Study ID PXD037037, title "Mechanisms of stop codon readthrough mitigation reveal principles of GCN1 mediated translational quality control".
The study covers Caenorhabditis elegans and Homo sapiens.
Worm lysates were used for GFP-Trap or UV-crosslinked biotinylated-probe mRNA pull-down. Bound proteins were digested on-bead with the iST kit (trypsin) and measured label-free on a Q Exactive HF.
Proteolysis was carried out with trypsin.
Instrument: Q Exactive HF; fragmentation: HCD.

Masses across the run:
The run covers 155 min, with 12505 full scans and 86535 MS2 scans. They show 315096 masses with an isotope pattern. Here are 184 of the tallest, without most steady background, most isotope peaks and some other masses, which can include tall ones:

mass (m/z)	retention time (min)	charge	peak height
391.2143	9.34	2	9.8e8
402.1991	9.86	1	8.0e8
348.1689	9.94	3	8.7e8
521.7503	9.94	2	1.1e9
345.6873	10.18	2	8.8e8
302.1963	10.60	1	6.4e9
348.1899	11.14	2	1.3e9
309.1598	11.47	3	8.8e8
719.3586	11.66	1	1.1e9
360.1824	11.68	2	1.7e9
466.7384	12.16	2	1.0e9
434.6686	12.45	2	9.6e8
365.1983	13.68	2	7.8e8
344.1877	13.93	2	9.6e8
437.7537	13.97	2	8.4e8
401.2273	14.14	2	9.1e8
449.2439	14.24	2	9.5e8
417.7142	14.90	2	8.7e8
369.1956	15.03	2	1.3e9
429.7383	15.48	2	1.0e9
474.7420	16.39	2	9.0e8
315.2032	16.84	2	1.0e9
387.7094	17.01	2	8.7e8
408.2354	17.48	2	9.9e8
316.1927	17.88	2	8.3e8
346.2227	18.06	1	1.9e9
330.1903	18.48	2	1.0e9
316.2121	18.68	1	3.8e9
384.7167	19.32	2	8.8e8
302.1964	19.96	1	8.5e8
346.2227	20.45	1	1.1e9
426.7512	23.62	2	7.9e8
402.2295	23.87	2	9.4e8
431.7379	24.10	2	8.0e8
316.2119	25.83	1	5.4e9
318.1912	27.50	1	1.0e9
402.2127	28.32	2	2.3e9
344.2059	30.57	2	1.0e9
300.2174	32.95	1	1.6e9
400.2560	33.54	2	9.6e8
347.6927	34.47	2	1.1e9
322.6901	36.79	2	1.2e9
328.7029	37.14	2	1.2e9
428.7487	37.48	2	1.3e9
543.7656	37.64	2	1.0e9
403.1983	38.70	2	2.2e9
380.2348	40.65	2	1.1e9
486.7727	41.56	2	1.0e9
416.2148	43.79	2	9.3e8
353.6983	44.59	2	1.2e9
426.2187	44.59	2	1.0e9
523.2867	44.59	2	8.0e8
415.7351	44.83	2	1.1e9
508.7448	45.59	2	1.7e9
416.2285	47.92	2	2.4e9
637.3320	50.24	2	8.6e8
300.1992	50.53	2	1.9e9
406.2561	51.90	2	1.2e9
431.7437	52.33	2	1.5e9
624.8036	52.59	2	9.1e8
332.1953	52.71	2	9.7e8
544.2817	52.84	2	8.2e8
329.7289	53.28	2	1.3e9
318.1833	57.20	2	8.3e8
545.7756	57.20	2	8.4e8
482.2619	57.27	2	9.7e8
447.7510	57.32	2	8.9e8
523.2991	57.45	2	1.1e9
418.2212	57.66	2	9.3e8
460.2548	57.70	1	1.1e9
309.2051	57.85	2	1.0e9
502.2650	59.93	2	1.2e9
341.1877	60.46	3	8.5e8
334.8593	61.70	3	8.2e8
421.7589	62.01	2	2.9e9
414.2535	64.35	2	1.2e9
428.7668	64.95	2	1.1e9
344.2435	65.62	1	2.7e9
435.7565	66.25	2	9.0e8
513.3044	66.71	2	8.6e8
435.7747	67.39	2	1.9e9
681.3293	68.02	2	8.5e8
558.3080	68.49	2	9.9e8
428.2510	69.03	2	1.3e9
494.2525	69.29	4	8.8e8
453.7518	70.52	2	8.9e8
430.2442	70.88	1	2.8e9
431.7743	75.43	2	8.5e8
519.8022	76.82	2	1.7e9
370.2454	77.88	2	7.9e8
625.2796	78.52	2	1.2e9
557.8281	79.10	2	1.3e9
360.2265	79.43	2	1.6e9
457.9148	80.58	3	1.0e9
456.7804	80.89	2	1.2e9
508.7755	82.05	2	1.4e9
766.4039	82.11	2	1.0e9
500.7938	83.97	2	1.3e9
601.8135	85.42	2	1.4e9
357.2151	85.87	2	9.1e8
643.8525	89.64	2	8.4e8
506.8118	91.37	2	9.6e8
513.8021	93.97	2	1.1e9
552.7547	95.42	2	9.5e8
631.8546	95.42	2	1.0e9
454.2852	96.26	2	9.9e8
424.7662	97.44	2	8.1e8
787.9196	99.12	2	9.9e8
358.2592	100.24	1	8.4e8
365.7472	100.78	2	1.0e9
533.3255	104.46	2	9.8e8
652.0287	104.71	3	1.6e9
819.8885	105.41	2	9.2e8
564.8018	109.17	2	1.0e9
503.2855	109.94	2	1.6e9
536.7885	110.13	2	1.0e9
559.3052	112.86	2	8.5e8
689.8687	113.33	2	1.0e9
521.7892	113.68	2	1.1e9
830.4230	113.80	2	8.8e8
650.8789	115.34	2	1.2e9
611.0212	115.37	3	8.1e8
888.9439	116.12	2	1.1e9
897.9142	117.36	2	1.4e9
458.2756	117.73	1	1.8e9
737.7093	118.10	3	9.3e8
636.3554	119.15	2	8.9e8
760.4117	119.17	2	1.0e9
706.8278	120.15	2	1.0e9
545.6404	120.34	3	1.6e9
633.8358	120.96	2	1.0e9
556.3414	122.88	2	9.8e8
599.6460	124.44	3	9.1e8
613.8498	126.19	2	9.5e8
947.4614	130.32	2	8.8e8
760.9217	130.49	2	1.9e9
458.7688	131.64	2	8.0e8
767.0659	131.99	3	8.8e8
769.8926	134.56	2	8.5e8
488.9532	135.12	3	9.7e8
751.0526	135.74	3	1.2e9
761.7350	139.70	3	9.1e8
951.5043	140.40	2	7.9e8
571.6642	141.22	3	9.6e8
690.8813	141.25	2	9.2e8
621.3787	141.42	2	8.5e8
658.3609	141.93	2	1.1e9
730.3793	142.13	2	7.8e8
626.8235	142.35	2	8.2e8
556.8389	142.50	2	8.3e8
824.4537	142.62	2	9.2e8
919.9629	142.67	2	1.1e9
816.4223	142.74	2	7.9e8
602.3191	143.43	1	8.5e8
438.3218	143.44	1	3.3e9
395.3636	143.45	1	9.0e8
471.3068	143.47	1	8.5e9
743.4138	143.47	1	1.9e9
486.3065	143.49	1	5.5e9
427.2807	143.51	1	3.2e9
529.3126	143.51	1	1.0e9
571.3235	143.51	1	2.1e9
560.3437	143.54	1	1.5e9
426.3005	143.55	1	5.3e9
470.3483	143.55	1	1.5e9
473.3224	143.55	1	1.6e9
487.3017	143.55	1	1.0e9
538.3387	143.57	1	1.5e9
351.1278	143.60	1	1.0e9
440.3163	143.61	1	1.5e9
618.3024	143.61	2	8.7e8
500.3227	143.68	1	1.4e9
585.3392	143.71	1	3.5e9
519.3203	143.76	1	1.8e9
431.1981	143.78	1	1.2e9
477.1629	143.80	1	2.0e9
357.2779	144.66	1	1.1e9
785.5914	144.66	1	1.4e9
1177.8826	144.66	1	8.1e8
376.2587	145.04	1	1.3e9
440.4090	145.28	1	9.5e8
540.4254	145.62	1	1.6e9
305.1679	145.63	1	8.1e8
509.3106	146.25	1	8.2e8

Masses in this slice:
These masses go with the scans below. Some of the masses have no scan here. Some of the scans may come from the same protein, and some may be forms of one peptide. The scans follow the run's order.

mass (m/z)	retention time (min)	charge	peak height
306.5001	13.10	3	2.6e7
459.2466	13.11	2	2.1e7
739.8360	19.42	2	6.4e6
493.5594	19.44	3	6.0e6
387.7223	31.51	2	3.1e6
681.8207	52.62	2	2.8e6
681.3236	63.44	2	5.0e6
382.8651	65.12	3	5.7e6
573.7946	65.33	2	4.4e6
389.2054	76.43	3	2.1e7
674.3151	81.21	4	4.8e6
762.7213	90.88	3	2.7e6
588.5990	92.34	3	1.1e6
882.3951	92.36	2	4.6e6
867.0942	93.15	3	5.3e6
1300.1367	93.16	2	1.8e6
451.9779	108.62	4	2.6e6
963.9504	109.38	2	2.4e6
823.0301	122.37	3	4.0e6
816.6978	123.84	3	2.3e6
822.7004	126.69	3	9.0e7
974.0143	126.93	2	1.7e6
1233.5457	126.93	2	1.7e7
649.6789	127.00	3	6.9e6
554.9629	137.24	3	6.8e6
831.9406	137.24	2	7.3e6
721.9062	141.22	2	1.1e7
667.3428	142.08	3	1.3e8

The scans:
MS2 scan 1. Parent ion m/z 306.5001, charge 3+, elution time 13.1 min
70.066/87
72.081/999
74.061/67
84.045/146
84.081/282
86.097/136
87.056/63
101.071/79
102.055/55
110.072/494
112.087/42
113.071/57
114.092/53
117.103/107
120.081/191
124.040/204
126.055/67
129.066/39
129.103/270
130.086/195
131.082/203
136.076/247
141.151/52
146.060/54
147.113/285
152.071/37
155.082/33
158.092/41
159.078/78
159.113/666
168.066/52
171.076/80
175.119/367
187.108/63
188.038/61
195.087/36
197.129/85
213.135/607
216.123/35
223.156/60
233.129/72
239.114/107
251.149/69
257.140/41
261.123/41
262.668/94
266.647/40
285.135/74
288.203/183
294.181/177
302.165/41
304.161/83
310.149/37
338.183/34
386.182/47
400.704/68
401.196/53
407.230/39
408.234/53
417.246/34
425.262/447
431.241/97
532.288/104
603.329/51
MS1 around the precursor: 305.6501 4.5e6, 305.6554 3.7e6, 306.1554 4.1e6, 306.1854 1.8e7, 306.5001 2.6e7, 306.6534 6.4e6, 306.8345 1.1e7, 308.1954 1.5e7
Match: VQSATHFK
Confidence: 95%
Interpreted peaks: 147.11 is y1 | 74.06 is y1^2+ | 294.18 is y2 | 431.24 is y3 | 216.12 is y3^2+ | 532.29 is y4 | 266.65 is y4^2+ | 603.33 is y5 | 302.17 is y5^2+ | 129.10 is y1-H2O | 130.09 is y1-NH3 | 400.70 is y7-H2O^2+ | 401.20 is y7-NH3^2+ | 310.15 is ATH internal | 386.18 is THF internal | 72.08 is imm. V | 84.05 is imm. Q-NH3 | 84.08 is imm. K-NH3 | 101.07 is imm. Q | 110.07 is imm. H | 120.08 is imm. F

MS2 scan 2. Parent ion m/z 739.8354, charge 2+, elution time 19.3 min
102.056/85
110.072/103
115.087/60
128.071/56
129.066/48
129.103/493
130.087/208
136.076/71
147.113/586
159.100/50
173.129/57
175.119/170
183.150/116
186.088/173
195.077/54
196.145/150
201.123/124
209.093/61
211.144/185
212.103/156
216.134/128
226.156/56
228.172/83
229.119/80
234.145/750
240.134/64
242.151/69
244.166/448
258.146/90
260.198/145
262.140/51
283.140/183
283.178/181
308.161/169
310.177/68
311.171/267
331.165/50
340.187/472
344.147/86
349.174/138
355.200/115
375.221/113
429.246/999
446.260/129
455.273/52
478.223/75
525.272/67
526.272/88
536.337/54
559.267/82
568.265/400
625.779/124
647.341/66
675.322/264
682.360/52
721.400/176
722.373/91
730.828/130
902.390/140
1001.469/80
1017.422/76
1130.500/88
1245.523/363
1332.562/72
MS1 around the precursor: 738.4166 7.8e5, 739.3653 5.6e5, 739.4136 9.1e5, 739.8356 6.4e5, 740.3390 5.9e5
Match: LDDVREGSEEDSK
Confidence: 99%
Interpreted peaks: 147.11 is y1 | 234.15 is y2 | 349.17 is y3 | 478.22 is y4 | 568.27 is y10^2+ | 625.78 is y11^2+ | 229.12 is b2 | 344.15 is b3 | 1001.47 is b9 | 1130.50 is b10 | 1245.52 is b11 | 1332.56 is b12 | 129.10 is y1-H2O | 130.09 is y1-NH3 | 216.13 is y2-H2O | 331.17 is y3-H2O | 559.27 is y10-H2O^2+ | 201.12 is a2 | 730.83 is parent-H2O^2+ | 102.06 is imm. E

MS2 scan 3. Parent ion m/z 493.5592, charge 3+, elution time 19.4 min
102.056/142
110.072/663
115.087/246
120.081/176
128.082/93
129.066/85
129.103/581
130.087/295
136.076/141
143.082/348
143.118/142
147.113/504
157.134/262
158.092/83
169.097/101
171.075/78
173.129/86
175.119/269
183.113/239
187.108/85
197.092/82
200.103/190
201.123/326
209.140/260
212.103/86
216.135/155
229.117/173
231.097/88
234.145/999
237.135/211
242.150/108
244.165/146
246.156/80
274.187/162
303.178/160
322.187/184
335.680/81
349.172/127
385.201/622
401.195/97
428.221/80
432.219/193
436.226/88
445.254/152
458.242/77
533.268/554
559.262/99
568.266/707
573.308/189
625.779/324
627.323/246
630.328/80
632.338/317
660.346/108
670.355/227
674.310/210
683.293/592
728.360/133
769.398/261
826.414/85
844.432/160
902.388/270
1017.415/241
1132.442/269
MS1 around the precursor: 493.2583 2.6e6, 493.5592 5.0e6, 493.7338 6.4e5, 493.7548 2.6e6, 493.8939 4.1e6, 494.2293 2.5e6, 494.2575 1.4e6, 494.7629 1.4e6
The same neutral mass as scan 2, at another charge and at about the same time. Recurring here: scan 2's b2, y1, y2, y3, y10^2+ and y11^2+.
Match: LDDVREGSEEDSK
Confidence: 99%
Interpreted peaks: 147.11 is y1 | 234.15 is y2 | 349.17 is y3 | 568.27 is y10^2+ | 625.78 is y11^2+ | 683.29 is y12^2+ | 229.12 is b2 | 728.36 is b6 | 129.10 is y1-H2O | 130.09 is y1-NH3 | 216.14 is y2-H2O | 231.10 is y4-NH3^2+ | 559.26 is y10-H2O^2+ | 201.12 is a2 | 102.06 is imm. E

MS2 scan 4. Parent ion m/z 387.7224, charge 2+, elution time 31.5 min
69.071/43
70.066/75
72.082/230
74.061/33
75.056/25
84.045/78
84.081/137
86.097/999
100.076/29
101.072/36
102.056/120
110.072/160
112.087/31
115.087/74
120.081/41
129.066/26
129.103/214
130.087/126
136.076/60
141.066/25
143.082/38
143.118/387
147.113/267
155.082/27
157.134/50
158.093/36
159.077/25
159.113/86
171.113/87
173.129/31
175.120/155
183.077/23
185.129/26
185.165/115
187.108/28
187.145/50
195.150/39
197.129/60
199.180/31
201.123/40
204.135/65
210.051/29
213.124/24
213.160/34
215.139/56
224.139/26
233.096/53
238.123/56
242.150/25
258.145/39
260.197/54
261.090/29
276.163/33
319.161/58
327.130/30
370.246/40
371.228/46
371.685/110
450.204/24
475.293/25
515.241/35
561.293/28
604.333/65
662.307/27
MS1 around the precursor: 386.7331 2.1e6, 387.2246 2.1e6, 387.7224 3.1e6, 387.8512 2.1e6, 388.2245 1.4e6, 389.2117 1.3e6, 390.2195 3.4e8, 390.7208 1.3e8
Match: unknown

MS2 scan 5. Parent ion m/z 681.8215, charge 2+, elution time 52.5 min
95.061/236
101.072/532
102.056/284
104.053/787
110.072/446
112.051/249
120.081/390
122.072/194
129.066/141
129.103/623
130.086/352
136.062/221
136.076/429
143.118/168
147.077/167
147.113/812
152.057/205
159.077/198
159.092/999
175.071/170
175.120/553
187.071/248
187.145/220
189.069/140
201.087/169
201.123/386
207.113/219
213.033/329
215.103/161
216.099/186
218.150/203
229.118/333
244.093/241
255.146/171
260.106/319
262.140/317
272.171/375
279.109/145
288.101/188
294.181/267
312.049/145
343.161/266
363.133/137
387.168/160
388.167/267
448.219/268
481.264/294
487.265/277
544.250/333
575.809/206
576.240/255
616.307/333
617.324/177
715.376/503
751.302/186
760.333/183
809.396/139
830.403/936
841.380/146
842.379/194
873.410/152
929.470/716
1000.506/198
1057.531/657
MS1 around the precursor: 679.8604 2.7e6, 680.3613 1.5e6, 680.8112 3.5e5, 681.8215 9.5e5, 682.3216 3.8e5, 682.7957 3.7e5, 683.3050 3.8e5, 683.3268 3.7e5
Match: SSMGAVDVESQPR
Confidence: 99%
Interpreted peaks: 175.12 is y1 | 272.17 is y2 | 487.27 is y4 | 616.31 is y5 | 715.38 is y6 | 830.40 is y7 | 929.47 is y8 | 1000.51 is y9 | 1057.53 is y10 | 175.07 is b2 | 363.13 is b4 | 255.15 is y2-NH3 | 288.10 is b3-H2O | 147.08 is a2 | 260.11 is MGA internal | 343.16 is GAVD internal | 101.07 is imm. Q | 102.06 is imm. E | 104.05 is imm. M

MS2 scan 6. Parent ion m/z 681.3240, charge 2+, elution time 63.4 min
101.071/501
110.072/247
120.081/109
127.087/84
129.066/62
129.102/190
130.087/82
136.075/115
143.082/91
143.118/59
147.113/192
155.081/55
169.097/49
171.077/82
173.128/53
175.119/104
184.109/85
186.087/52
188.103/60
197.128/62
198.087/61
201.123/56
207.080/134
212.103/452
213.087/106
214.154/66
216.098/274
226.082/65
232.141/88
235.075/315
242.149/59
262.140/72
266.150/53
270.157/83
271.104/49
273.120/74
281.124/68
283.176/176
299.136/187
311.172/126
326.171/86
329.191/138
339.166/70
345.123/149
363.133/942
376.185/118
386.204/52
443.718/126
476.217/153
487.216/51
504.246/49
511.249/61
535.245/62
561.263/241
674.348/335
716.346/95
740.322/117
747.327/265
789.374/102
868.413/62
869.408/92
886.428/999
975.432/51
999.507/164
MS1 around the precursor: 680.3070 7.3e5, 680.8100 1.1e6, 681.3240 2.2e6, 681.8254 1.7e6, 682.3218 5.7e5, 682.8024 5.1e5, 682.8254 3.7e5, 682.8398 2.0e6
Match: M(ox)SQLPDLGQNDK
Confidence: 99%
Interpreted peaks: 147.11 is y1 | 262.14 is y2 | 376.19 is y3 | 504.25 is y4 | 561.26 is y5 | 674.35 is y6 | 789.37 is y7 | 886.43 is y8 | 443.72 is y8^2+ | 999.51 is y9 | 235.08 is b2 | 363.13 is b3 | 476.22 is b4 | 129.10 is y1-H2O | 130.09 is y1-NH3 | 487.22 is y4-NH3 | 868.41 is y8-H2O | 869.41 is y8-NH3 | 171.08 is b2-CH4SO | 299.14 is b3-CH4SO | 345.12 is b3-H2O | 207.08 is a2 | 186.09 is GQ internal | 188.10 is SQ-CO internal | 198.09 is SQ-H2O internal | 213.09 is PD internal | 214.15 is QL-CO internal | 216.10 is SQ internal | 242.15 is QL internal | 326.17 is LPD internal | 511.25 is PDLGQ internal | 101.07 is imm. Q

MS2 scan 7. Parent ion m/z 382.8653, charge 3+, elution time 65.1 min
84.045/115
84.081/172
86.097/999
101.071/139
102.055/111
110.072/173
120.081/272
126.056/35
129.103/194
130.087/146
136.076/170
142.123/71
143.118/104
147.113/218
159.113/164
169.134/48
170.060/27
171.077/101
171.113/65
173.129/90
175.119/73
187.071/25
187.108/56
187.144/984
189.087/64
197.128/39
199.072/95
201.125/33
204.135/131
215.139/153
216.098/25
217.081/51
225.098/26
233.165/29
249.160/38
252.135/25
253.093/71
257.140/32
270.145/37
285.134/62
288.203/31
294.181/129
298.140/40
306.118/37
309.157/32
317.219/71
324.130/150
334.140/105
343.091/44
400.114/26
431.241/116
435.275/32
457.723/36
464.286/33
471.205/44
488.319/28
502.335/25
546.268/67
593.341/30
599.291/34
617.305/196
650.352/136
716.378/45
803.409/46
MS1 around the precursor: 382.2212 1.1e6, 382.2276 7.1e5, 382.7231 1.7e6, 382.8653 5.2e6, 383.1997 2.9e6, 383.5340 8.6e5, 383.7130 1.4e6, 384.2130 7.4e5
Match: TIESVADHFK
Confidence: 99%
Interpreted peaks: 147.11 is y1 | 294.18 is y2 | 431.24 is y3 | 546.27 is y4 | 617.31 is y5 | 309.16 is y5^2+ | 716.38 is y6 | 803.41 is y7 | 215.14 is b2 | 129.10 is y1-H2O | 130.09 is y1-NH3 | 599.29 is y5-H2O | 457.72 is y8-H2O^2+ | 197.13 is b2-H2O | 187.14 is a2 | 143.12 is VA-CO internal | 159.11 is SV-CO internal | 171.11 is VA internal | 187.07 is AD internal | 187.11 is SV internal | 189.09 is ES-CO internal | 199.07 is ES-H2O internal | 217.08 is ES internal | 225.10 is DH-CO internal | 253.09 is DH internal | 257.14 is HF-CO internal | 285.13 is HF internal | 324.13 is ADH internal | 84.05 is imm. E-H2O | 84.08 is imm. K-NH3 | 86.10 is imm. L/I | 102.06 is imm. E | 110.07 is imm. H | 120.08 is imm. F

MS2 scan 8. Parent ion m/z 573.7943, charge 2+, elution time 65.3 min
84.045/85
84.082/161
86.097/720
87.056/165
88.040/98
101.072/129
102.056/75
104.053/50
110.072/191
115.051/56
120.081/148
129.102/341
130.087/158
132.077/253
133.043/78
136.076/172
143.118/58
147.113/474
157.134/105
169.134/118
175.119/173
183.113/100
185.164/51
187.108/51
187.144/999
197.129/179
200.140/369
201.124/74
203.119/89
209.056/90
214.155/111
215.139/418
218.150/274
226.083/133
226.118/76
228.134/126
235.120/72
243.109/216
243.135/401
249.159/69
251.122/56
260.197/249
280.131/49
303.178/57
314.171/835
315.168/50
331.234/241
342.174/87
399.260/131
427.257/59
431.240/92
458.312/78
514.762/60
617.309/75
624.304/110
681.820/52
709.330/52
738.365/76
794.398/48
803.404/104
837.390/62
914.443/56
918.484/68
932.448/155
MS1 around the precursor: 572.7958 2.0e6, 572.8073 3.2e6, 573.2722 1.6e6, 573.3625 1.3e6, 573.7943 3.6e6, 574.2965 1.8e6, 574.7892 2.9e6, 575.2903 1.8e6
Same neutral mass as scan 7, at another charge and at about the same time. Shared peaks include that scan's b2, y1, y3, y5 and y7.
Match: TIESVADHFK
Confidence: 99%
Interpreted peaks: 147.11 is y1 | 431.24 is y3 | 617.31 is y5 | 803.40 is y7 | 932.45 is y8 | 215.14 is b2 | 129.10 is y1-H2O | 130.09 is y1-NH3 | 914.44 is y8-H2O | 197.13 is b2-H2O | 187.14 is a2 | 84.05 is imm. E-H2O | 84.08 is imm. K-NH3 | 86.10 is imm. L/I | 88.04 is imm. D | 102.06 is imm. E | 110.07 is imm. H | 120.08 is imm. F

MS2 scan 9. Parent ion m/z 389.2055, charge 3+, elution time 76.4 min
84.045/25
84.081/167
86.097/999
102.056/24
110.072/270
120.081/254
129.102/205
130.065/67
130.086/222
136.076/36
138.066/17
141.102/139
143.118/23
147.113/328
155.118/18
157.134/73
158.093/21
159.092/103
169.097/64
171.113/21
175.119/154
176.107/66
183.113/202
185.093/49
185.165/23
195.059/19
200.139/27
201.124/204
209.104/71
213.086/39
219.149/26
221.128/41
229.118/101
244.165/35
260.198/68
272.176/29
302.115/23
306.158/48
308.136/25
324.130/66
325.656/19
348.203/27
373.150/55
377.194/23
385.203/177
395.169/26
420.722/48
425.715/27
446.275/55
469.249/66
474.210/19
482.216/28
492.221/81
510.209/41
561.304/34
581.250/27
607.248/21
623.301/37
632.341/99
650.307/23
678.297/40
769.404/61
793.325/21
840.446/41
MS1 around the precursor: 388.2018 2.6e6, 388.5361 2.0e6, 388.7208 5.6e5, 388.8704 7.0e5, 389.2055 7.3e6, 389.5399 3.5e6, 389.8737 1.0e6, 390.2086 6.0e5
Match: LDPAHADWIK
Confidence: 99%
Interpreted peaks: 147.11 is y1 | 260.20 is y2 | 446.28 is y3 | 561.30 is y4 | 632.34 is y5 | 769.40 is y6 | 385.20 is y6^2+ | 420.72 is y7^2+ | 469.25 is y8^2+ | 229.12 is b2 | 129.10 is y1-H2O | 130.09 is y1-NH3 | 201.12 is a2 | 141.10 is PA-CO internal | 169.10 is PA internal | 185.09 is DP-CO internal | 209.10 is AH internal | 213.09 is DP internal | 302.12 is DW internal | 306.16 is PAH internal | 324.13 is HAD internal | 373.15 is ADW internal | 377.19 is PAHA internal | 395.17 is AHAD internal | 492.22 is PAHAD internal | 510.21 is HADW internal | 678.30 is PAHADW internal | 84.08 is imm. K-NH3 | 86.10 is imm. L/I | 110.07 is imm. H | 159.09 is imm. W

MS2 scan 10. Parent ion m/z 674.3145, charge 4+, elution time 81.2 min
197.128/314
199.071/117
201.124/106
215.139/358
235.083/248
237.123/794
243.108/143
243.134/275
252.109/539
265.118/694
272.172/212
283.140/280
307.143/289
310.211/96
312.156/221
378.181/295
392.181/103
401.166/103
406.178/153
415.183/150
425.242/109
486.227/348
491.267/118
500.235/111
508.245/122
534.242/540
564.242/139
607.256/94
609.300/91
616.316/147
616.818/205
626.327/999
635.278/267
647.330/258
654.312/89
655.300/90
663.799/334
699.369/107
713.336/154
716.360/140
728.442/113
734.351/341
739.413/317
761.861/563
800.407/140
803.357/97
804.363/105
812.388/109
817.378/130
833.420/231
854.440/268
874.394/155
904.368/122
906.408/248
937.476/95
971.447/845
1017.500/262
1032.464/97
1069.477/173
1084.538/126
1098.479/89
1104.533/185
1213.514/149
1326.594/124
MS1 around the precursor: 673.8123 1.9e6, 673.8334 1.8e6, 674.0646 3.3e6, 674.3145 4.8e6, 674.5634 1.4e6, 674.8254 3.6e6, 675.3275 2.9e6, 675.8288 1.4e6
Match: no reliable match
Part of the spectrum fits: TYLPGYGYTADK [z=2] - 265.12 is b2 | 654.31 is y6 | 817.38 is y7 | 874.39 is y8 | 971.45 is y9 | 1084.54 is y10

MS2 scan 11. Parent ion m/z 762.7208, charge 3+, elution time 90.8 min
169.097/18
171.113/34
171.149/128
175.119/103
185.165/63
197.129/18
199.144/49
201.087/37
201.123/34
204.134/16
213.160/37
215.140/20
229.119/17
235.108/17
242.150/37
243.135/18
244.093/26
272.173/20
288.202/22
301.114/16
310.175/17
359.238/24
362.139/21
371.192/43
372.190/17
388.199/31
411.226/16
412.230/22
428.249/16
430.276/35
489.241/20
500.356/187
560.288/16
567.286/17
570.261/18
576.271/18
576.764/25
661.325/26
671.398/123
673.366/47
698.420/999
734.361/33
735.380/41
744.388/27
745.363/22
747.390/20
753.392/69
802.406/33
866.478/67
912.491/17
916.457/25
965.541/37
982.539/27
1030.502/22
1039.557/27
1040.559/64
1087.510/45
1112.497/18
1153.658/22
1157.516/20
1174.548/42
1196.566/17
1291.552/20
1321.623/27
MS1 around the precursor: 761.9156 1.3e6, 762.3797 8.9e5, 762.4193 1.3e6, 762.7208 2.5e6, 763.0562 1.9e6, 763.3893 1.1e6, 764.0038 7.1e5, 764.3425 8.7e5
Match: ISQHTSVIVFSGNNENEAAIR
Confidence: 99%
Interpreted peaks: 175.12 is y1 | 288.20 is y2 | 359.24 is y3 | 430.28 is y4 | 673.37 is y6 | 802.41 is y7 | 916.46 is y8 | 1030.50 is y9 | 1087.51 is y10 | 1174.55 is y11 | 1321.62 is y12 | 201.12 is b2 | 567.29 is b5 | 753.39 is b7 | 866.48 is b8 | 965.54 is b9 | 1157.52 is y11-NH3 | 735.38 is b7-H2O | 734.36 is b14-NH3^2+

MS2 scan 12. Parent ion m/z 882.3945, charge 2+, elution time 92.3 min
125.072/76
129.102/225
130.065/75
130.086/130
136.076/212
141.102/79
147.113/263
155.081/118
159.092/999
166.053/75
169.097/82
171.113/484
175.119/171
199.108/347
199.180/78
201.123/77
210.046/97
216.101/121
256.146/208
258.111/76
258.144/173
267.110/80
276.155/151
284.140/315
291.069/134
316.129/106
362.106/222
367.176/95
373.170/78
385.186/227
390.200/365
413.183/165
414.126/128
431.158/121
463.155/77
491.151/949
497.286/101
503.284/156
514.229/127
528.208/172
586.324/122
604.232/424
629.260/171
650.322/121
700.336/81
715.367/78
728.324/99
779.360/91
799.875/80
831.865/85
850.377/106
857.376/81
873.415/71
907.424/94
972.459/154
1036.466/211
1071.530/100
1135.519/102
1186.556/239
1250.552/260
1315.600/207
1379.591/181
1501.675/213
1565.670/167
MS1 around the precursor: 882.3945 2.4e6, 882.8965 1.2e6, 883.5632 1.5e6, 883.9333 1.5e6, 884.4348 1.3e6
Match: TPWEDVEQEM(ox)INEK
Confidence: 99%
Interpreted peaks: 147.11 is y1 | 276.16 is y2 | 390.20 is y3 | 503.28 is y4 | 650.32 is y5 | 779.36 is y6 | 907.42 is y7 | 1036.47 is y8 | 1135.52 is y9 | 1250.55 is y10 | 1379.59 is y11 | 1565.67 is y12 | 831.87 is y13^2+ | 199.11 is b2 | 385.19 is b3 | 514.23 is b4 | 629.26 is b5 | 728.32 is b6 | 857.38 is b7 | 129.10 is y1-H2O | 130.09 is y1-NH3 | 258.14 is y2-H2O | 373.17 is y3-NH3 | 586.32 is y5-CH4SO | 715.37 is y6-CH4SO | 972.46 is y8-CH4SO | 1071.53 is y9-CH4SO | 1186.56 is y10-CH4SO | 1315.60 is y11-CH4SO | 1501.68 is y12-CH4SO | 799.88 is y13-CH4SO^2+ | 367.18 is b3-H2O | 171.11 is a2 | 256.15 is PW-CO internal | 258.11 is EQ internal | 284.14 is PW internal | 316.13 is WE internal | 413.18 is PWE internal | 431.16 is WED internal | 528.21 is PWED internal | 159.09 is imm. W

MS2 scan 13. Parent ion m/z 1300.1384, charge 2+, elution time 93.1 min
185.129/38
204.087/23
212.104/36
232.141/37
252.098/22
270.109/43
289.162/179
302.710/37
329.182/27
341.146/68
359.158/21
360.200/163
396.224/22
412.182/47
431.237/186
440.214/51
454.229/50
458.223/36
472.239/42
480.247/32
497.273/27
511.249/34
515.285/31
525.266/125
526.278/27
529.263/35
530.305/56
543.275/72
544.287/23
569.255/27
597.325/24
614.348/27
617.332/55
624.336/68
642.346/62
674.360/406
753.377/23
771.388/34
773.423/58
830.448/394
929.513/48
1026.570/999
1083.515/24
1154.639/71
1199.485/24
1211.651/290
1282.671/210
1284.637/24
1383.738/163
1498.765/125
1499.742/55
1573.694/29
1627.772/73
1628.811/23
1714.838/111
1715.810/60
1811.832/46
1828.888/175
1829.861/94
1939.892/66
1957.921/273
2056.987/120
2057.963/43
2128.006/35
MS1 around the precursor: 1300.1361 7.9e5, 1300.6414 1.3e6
Match: ALEGTAVENSEDTAGQPVGVGSVAAGGR
Confidence: 99%
Interpreted peaks: 232.14 is y2 | 289.16 is y3 | 360.20 is y4 | 431.24 is y5 | 530.31 is y6 | 617.33 is y7 | 674.36 is y8 | 773.42 is y9 | 830.45 is y10 | 929.51 is y11 | 1026.57 is y12 | 1154.64 is y13 | 1211.65 is y14 | 1282.67 is y15 | 1383.74 is y16 | 1498.77 is y17 | 1714.84 is y19 | 1828.89 is y20 | 1957.92 is y21 | 2056.99 is y22 | 2128.01 is y23 | 185.13 is b2 | 472.24 is b5 | 543.28 is b6 | 642.35 is b7 | 771.39 is b8 | 1573.69 is b16 | 597.33 is y14-H2O^2+ | 1811.83 is y20-NH3 | 1939.89 is y21-H2O | 454.23 is b5-H2O | 525.27 is b6-H2O | 624.34 is b7-H2O | 753.38 is b8-H2O | 515.29 is a6 | 614.35 is a7 | 329.18 is GTAV internal | 359.16 is EGTA internal | 497.27 is PVGVGS internal

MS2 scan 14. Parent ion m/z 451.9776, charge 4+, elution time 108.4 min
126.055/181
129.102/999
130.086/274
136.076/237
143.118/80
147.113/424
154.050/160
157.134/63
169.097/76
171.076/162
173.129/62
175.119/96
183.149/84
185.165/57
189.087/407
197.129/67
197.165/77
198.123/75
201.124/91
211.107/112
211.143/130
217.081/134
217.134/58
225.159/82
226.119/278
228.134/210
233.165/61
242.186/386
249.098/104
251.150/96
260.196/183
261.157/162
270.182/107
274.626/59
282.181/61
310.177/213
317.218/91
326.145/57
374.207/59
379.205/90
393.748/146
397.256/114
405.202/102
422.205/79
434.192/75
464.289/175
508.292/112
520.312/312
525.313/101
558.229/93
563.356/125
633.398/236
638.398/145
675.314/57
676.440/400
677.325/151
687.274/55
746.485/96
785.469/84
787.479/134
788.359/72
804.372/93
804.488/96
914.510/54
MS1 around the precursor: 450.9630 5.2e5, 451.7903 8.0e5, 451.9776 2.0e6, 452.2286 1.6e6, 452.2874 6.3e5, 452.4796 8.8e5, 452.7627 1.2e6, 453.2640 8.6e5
Match: SESTHSYVEFLQHLK
Confidence: 99%
Interpreted peaks: 147.11 is y1 | 260.20 is y2 | 397.26 is y3 | 525.31 is y4 | 638.40 is y5 | 785.47 is y6 | 914.51 is y7 | 217.08 is b2 | 129.10 is y1-H2O | 130.09 is y1-NH3 | 242.19 is y2-H2O | 508.29 is y4-NH3 | 189.09 is a2 | 326.15 is STH internal | 136.08 is imm. Y

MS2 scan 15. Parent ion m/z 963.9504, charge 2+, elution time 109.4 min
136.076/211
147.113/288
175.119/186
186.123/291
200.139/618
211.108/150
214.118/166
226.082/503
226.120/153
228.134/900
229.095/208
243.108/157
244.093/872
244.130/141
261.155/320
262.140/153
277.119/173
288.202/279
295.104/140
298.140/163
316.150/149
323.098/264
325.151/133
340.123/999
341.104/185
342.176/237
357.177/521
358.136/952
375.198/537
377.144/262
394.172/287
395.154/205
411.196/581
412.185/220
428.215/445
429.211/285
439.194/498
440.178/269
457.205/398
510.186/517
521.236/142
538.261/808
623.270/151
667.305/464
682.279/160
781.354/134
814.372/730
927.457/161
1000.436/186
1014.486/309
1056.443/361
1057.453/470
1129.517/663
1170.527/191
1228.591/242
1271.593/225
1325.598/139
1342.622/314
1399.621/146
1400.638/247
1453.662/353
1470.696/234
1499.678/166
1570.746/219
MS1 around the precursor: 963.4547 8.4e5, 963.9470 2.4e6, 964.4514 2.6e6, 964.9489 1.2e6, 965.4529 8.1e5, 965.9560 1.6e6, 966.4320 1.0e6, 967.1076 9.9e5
Match: ENNVQNVDSIFEYNNK
Confidence: 99%
Interpreted peaks: 147.11 is y1 | 261.16 is y2 | 375.20 is y3 | 538.26 is y4 | 667.31 is y5 | 814.37 is y6 | 927.46 is y7 | 1014.49 is y8 | 1129.52 is y9 | 1228.59 is y10 | 1342.62 is y11 | 1470.70 is y12 | 244.09 is b2 | 358.14 is b3 | 457.21 is b4 | 1000.44 is b9 | 244.13 is y2-NH3 | 521.24 is y4-NH3 | 1325.60 is y11-NH3 | 1453.66 is y12-NH3 | 226.08 is b2-H2O | 340.12 is b3-H2O | 439.19 is b4-H2O | 440.18 is b4-NH3 | 682.28 is b6-NH3 | 781.35 is b7-NH3 | 429.21 is a4 | 186.12 is NV-CO internal | 200.14 is VQ-CO internal | 214.12 is NV internal | 228.13 is VQ internal | 229.10 is NN internal | 243.11 is QN internal | 277.12 is FE internal | 298.14 is DSI-H2O internal | 316.15 is DSI internal | 342.18 is NVQ internal | 136.08 is imm. Y

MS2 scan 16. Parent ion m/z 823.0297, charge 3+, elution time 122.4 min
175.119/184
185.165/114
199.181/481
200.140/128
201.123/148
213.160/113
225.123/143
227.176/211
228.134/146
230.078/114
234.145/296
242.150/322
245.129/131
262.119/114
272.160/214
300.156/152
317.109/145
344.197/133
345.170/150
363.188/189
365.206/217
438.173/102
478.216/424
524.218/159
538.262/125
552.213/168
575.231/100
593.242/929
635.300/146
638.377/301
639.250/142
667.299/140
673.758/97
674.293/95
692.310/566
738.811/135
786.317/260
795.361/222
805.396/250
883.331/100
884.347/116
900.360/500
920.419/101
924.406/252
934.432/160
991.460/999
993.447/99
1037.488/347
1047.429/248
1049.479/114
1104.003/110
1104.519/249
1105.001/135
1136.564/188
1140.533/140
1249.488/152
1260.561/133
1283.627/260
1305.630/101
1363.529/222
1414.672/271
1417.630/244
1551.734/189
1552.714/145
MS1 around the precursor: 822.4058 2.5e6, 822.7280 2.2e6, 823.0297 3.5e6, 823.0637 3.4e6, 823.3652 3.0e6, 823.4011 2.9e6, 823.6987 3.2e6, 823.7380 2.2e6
Match: NADHNSFNFSDNIGEIVN(deam)DESK
Confidence: 99%
Interpreted peaks: 234.15 is y2 | 363.19 is y3 | 478.22 is y4 | 593.24 is y5 | 692.31 is y6 | 805.40 is y7 | 934.43 is y8 | 991.46 is y9 | 438.17 is b4 | 552.21 is b5 | 639.25 is b6 | 786.32 is b7 | 900.36 is b8 | 1047.43 is b9 | 524.22 is b9^2+ | 1249.49 is b11 | 1363.53 is b12 | 738.81 is b13^2+ | 575.23 is y5-H2O | 674.29 is y6-H2O | 883.33 is b8-NH3 | 673.76 is b12-NH3^2+ | 185.17 is IV-CO internal | 200.14 is NI-CO internal | 213.16 is IV internal | 228.13 is NI internal | 230.08 is DN internal | 262.12 is FN internal | 300.16 is IGE internal | 317.11 is SDN internal

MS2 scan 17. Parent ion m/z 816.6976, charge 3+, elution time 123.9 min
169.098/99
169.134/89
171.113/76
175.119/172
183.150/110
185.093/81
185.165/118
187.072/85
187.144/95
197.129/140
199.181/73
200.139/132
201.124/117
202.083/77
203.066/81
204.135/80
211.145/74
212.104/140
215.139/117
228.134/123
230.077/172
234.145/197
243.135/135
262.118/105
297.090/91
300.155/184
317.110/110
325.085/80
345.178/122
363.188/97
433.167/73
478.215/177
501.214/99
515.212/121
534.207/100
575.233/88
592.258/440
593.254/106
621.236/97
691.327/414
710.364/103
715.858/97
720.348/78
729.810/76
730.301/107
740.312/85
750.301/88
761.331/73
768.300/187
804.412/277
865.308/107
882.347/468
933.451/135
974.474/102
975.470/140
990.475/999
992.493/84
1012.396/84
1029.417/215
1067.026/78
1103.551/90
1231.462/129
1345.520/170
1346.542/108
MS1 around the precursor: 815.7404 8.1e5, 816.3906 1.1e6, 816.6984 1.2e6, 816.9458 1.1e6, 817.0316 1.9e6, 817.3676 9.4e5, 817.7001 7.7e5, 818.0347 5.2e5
Compared with scan 16, the neutral mass is about 19.00 Da lighter. Recurring here: scan 16's y2, y3 and y4.
Match: NAD(-h2o)HNSFNFSDNIGEIVNDESK
Confidence: 80%
Interpreted peaks: 234.15 is y2 | 363.19 is y3 | 478.22 is y4 | 592.26 is y5 | 691.33 is y6 | 804.41 is y7 | 933.45 is y8 | 990.48 is y9 | 1103.55 is y10 | 534.21 is b5 | 621.24 is b6 | 768.30 is b7 | 882.35 is b8 | 1029.42 is b9 | 515.21 is b9^2+ | 1231.46 is b11 | 1345.52 is b12 | 729.81 is b13^2+ | 345.18 is y3-H2O | 575.23 is y5-NH3 | 750.30 is b7-H2O | 433.17 is b8-NH3^2+ | 1012.40 is b9-NH3 | 740.31 is a7 | 171.11 is IG internal | 187.07 is GE internal | 200.14 is NI-CO internal | 202.08 is NS internal | 203.07 is SD internal | 215.14 is EI-CO internal | 228.13 is NI internal | 230.08 is DN internal | 243.14 is EI internal | 262.12 is FN internal | 300.16 is IGE internal | 317.11 is SDN internal

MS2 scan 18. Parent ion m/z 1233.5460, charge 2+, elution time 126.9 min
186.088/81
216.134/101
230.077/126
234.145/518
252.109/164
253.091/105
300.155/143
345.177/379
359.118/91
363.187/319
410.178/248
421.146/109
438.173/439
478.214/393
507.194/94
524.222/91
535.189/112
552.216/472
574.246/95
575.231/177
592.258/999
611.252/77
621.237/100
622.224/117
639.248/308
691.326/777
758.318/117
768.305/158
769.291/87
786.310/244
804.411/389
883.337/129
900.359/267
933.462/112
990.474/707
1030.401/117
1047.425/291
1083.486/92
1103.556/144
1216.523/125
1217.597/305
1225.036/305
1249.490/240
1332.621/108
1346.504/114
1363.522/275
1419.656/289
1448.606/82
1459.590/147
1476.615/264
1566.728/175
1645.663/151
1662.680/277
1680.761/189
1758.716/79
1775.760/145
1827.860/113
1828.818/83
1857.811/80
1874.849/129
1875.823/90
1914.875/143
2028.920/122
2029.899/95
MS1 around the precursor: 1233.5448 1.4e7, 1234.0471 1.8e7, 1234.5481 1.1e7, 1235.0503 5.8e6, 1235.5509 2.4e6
Against scan 16, the neutral mass is about 0.99 Da lighter. Shared peaks include that scan's b7, b8, b9, b11, b12, y2, y3 and y4. Moved by the same mass: scan 16's y5 to 592.26, y6 to 691.33, y7 to 804.41, y8 to 933.46, y9 to 990.47.
Match: NADHNSFNFSDNIGEIVNDESK
Confidence: 99%
Interpreted peaks: 234.15 is y2 | 363.19 is y3 | 478.21 is y4 | 592.26 is y5 | 691.33 is y6 | 804.41 is y7 | 933.46 is y8 | 990.47 is y9 | 1103.56 is y10 | 1217.60 is y11 | 1332.62 is y12 | 1419.66 is y13 | 1566.73 is y14 | 1680.76 is y15 | 1914.88 is y17 | 2028.92 is y18 | 1083.49 is y19^2+ | 186.09 is b2 | 438.17 is b4 | 552.22 is b5 | 639.25 is b6 | 786.31 is b7 | 900.36 is b8 | 1047.43 is b9 | 1249.49 is b11 | 1363.52 is b12 | 1476.62 is b13 | 1662.68 is b15 | 1775.76 is b16 | 1874.85 is b17 | 216.13 is y2-H2O | 345.18 is y3-H2O | 574.25 is y5-H2O | 575.23 is y5-NH3 | 421.15 is b4-NH3 | 535.19 is b5-NH3 | 621.24 is b6-H2O | 622.22 is b6-NH3 | 768.31 is b7-H2O | 769.29 is b7-NH3 | 883.34 is b8-NH3 | 1030.40 is b9-NH3 | 1346.50 is b12-NH3 | 1459.59 is b13-NH3 | 758.32 is b14-H2O^2+ | 1645.66 is b15-NH3 | 1857.81 is b17-NH3 | 410.18 is a4 | 524.22 is a5 | 611.25 is a6 | 1225.04 is parent-NH3^2+ | 230.08 is DN internal | 252.11 is HN internal | 253.09 is DH internal | 300.16 is IGE internal | 359.12 is NDE internal

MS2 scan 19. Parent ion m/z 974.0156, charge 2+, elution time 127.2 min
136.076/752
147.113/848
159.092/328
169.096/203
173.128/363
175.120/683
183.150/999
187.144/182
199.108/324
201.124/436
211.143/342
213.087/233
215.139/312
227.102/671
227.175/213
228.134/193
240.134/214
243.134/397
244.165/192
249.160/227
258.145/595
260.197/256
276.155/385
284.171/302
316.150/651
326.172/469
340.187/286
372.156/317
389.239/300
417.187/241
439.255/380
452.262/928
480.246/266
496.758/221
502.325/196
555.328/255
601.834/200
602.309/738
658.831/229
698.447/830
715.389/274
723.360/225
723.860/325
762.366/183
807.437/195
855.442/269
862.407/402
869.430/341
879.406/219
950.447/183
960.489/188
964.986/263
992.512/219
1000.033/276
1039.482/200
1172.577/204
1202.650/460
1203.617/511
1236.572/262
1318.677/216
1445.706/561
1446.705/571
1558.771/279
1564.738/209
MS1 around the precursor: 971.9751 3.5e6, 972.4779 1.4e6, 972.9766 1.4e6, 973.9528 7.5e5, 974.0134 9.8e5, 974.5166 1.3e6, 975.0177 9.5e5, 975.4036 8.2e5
Match: FRELNSDLNNLELLEK
Confidence: 90%
Interpreted peaks: 147.11 is y1 | 276.16 is y2 | 389.24 is y3 | 502.33 is y4 | 862.41 is b7 | 658.83 is b11^2+ | 1445.71 is b12 | 723.36 is b12^2+ | 1558.77 is b13 | 258.15 is y2-H2O | 723.86 is b12^2+ iso1 | 1446.71 is b12 iso1

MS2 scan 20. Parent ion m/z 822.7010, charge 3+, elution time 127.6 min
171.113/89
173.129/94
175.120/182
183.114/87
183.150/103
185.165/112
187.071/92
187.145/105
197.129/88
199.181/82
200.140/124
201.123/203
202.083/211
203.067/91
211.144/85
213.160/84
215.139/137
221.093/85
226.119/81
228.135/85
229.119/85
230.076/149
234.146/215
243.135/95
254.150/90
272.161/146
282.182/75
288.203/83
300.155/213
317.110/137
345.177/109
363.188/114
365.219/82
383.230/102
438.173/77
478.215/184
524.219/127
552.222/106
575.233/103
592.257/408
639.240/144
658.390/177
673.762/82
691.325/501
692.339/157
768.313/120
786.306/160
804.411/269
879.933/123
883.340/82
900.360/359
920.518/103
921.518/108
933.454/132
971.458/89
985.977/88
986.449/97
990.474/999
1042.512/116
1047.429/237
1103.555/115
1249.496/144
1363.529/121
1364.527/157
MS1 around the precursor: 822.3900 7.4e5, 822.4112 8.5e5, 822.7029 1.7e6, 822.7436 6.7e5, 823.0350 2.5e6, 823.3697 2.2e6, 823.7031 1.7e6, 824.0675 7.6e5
Same neutral mass as scan 18, in a different charge state. Shared peaks include that scan's y3, y4, y5, y6, y7, y8, y9 and y10.
Match: NADHNSFNFSDNIGEIVNDESK
Confidence: 99%
Interpreted peaks: 234.15 is y2 | 363.19 is y3 | 478.22 is y4 | 592.26 is y5 | 691.33 is y6 | 804.41 is y7 | 933.45 is y8 | 990.47 is y9 | 1103.56 is y10 | 438.17 is b4 | 552.22 is b5 | 900.36 is b8 | 1047.43 is b9 | 524.22 is b9^2+ | 1249.50 is b11 | 1363.53 is b12 | 345.18 is y3-H2O | 575.23 is y5-NH3 | 768.31 is b7-H2O | 883.34 is b8-NH3 | 673.76 is b12-NH3^2+ | 171.11 is IG internal | 185.17 is IV-CO internal | 187.07 is AD internal | 200.14 is NI-CO internal | 202.08 is NS internal | 203.07 is SD internal | 213.16 is IV internal | 215.14 is EI-CO internal | 228.14 is NI internal | 230.08 is DN internal | 243.14 is EI internal | 300.16 is IGE internal | 317.11 is SDN internal | 1364.53 is b12 iso1

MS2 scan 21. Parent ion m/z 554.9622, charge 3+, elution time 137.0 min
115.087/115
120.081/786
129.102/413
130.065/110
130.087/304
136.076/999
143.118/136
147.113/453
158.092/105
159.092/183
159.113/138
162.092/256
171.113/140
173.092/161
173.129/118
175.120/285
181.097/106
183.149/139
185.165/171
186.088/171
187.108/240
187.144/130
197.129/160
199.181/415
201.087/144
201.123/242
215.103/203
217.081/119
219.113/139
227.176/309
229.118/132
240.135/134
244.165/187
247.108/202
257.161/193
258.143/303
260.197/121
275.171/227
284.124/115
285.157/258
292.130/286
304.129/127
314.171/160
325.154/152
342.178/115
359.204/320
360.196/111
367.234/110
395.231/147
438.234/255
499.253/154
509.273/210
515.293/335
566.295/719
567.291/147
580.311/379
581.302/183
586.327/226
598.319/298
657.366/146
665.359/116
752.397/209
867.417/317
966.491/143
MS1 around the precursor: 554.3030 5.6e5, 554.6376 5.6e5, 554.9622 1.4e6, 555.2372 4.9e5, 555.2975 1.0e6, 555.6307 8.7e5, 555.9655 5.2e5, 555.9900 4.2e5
Match: EALVNAVVDSVGAYQK
Confidence: 99%
Interpreted peaks: 147.11 is y1 | 275.17 is y2 | 438.23 is y3 | 509.27 is y4 | 566.30 is y5 | 665.36 is y6 | 752.40 is y7 | 867.42 is y8 | 966.49 is y9 | 201.09 is b2 | 314.17 is b3 | 598.32 is b6 | 129.10 is y1-H2O | 130.09 is y1-NH3 | 257.16 is y2-H2O | 258.14 is y2-NH3 | 395.23 is b4-H2O | 580.31 is b6-H2O | 173.09 is a2 | 285.16 is VNA internal | 292.13 is GAY internal | 136.08 is imm. Y

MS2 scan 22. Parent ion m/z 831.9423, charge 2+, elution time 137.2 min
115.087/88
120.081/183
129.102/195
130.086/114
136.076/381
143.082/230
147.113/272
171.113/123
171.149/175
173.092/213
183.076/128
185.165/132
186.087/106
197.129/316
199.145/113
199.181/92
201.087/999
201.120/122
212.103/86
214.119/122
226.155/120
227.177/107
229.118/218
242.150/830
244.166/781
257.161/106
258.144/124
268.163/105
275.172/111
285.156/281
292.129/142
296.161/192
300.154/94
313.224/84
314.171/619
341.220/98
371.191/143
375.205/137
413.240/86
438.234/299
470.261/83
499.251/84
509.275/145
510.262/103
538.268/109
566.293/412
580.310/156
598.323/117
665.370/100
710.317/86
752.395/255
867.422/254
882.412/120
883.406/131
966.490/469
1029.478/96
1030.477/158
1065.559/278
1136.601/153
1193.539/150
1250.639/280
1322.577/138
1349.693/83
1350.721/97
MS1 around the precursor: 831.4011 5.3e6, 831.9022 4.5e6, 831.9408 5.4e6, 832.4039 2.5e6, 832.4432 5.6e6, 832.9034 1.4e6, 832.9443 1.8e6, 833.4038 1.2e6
The same neutral mass as scan 21, at another charge and at about the same time. Shared peaks include that scan's y1, y2, y3, y4, y5, y7, y8 and y9.
Match: EALVNAVVDSVGAYQK
Confidence: 99%
Interpreted peaks: 147.11 is y1 | 275.17 is y2 | 438.23 is y3 | 509.28 is y4 | 566.29 is y5 | 752.40 is y7 | 867.42 is y8 | 966.49 is y9 | 1065.56 is y10 | 1136.60 is y11 | 1250.64 is y12 | 201.09 is b2 | 314.17 is b3 | 413.24 is b4 | 598.32 is b6 | 129.10 is y1-H2O | 130.09 is y1-NH3 | 257.16 is y2-H2O | 258.14 is y2-NH3 | 183.08 is b2-H2O | 296.16 is b3-H2O | 580.31 is b6-H2O | 173.09 is a2 | 171.11 is AV internal | 171.15 is VV-CO internal | 186.09 is NA internal | 199.15 is VV internal | 214.12 is VN internal | 285.16 is VNA internal | 292.13 is YQ internal | 136.08 is imm. Y
Apparently also in the isolation window: AAVVEYFTAGDYMPK [z=2] - 143.08 is b2 | 242.15 is b3 | 244.17 is y2 | 341.22 is b4 | 375.21 is y3 | 470.26 is b5 | 538.27 is y4 | 710.32 is y6 | 1029.48 is y9

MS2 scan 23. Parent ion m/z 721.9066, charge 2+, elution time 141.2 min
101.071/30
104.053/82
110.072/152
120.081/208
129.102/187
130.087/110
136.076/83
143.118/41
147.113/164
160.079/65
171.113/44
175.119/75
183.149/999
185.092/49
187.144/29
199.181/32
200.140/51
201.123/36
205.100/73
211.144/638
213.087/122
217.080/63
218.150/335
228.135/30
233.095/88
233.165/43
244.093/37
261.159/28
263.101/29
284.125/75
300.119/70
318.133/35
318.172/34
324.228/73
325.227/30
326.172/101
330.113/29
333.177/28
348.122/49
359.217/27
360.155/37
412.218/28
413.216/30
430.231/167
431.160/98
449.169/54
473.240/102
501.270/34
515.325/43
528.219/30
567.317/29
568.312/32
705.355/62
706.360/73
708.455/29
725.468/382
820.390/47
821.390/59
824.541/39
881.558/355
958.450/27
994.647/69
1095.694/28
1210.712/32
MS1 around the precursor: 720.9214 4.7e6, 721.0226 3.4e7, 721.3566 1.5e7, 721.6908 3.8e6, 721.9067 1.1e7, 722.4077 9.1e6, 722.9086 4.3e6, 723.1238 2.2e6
Match: MTDTIGVPILLNR
Confidence: 99%
Interpreted peaks: 175.12 is y1 | 515.33 is y4 | 725.47 is y6 | 824.54 is y7 | 881.56 is y8 | 994.65 is y9 | 1095.69 is y10 | 1210.71 is y11 | 233.10 is b2 | 348.12 is b3 | 449.17 is b4 | 330.11 is b3-H2O | 431.16 is b4-H2O | 205.10 is a2 | 300.12 is TDT-H2O internal | 318.13 is TDT internal | 324.23 is PIL internal | 104.05 is imm. M

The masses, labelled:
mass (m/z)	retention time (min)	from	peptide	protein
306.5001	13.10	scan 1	VQSATHFK	vps-4 (or a close relative)
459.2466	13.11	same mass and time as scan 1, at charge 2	VQSATHFK	vps-4 (or a close relative)
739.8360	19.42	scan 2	LDDVREGSEEDSK	mct-6
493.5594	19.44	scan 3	LDDVREGSEEDSK	mct-6
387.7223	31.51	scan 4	unknown	-
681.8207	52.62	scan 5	SSMGAVDVESQPR	mct-6
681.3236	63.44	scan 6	M(ox)SQLPDLGQNDK	hars-1
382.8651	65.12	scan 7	TIESVADHFK	ndrr-1
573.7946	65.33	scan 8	TIESVADHFK	ndrr-1
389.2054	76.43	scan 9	LDPAHADWIK	ndrr-1
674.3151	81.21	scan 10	unknown	-
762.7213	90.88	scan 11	ISQHTSVIVFSGNNENEAAIR	C33G3.4
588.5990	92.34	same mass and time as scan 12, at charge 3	TPWEDVEQEM(ox)INEK	hars-1
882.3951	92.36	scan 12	TPWEDVEQEM(ox)INEK	hars-1
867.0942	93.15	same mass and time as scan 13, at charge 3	ALEGTAVENSEDTAGQPVGVGSVAAGGR	hars-1
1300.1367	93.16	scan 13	ALEGTAVENSEDTAGQPVGVGSVAAGGR	hars-1
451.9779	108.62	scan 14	SESTHSYVEFLQHLK	sec-24.2
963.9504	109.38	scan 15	ENNVQNVDSIFEYNNK	csn-5
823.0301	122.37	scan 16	NADHNSFNFSDNIGEIVN(deam)DESK	hsp-16.48 (or a close relative)
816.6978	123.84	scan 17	NAD(-h2o)HNSFNFSDNIGEIVNDESK (uncertain)	hsp-16.48 (or a close relative), if the peptide is right
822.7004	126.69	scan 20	NADHNSFNFSDNIGEIVNDESK	hsp-16.48 (or a close relative)
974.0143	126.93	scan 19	FRELNSDLNNLELLEK	hars-1
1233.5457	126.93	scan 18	NADHNSFNFSDNIGEIVNDESK	hsp-16.48 (or a close relative)
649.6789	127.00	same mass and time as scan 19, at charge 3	FRELNSDLNNLELLEK	hars-1
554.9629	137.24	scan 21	EALVNAVVDSVGAYQK	sec-24.2
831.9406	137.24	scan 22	EALVNAVVDSVGAYQK	sec-24.2
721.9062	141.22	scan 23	MTDTIGVPILLNR	nars-1
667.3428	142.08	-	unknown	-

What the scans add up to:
- Scans 2, 3 and 5: 2 peptides of Major facilitator superfamily (MFS) profile domain-containing protein (mct-6, O17328). These scans cover residues 266-278 and 340-352 of its 594 residues.
- Scans 6, 12, 13 and 19: 4 peptides of Histidine--tRNA ligase (hars-1, P34183). These scans cover residues 251-264, 280-307 and 355-382 of its 521 residues.
- Scans 7, 8 and 9: 2 peptides of Protein NDRG3 (ndrr-1, Q9U283). These scans cover residues 114-123 and 274-283 of its 343 residues.
- Scans 14, 21 and 22: 2 peptides of Yeast SEC homolog (sec-24.2, Q23368). These scans cover residues 764-779 and 964-978 of its 984 residues.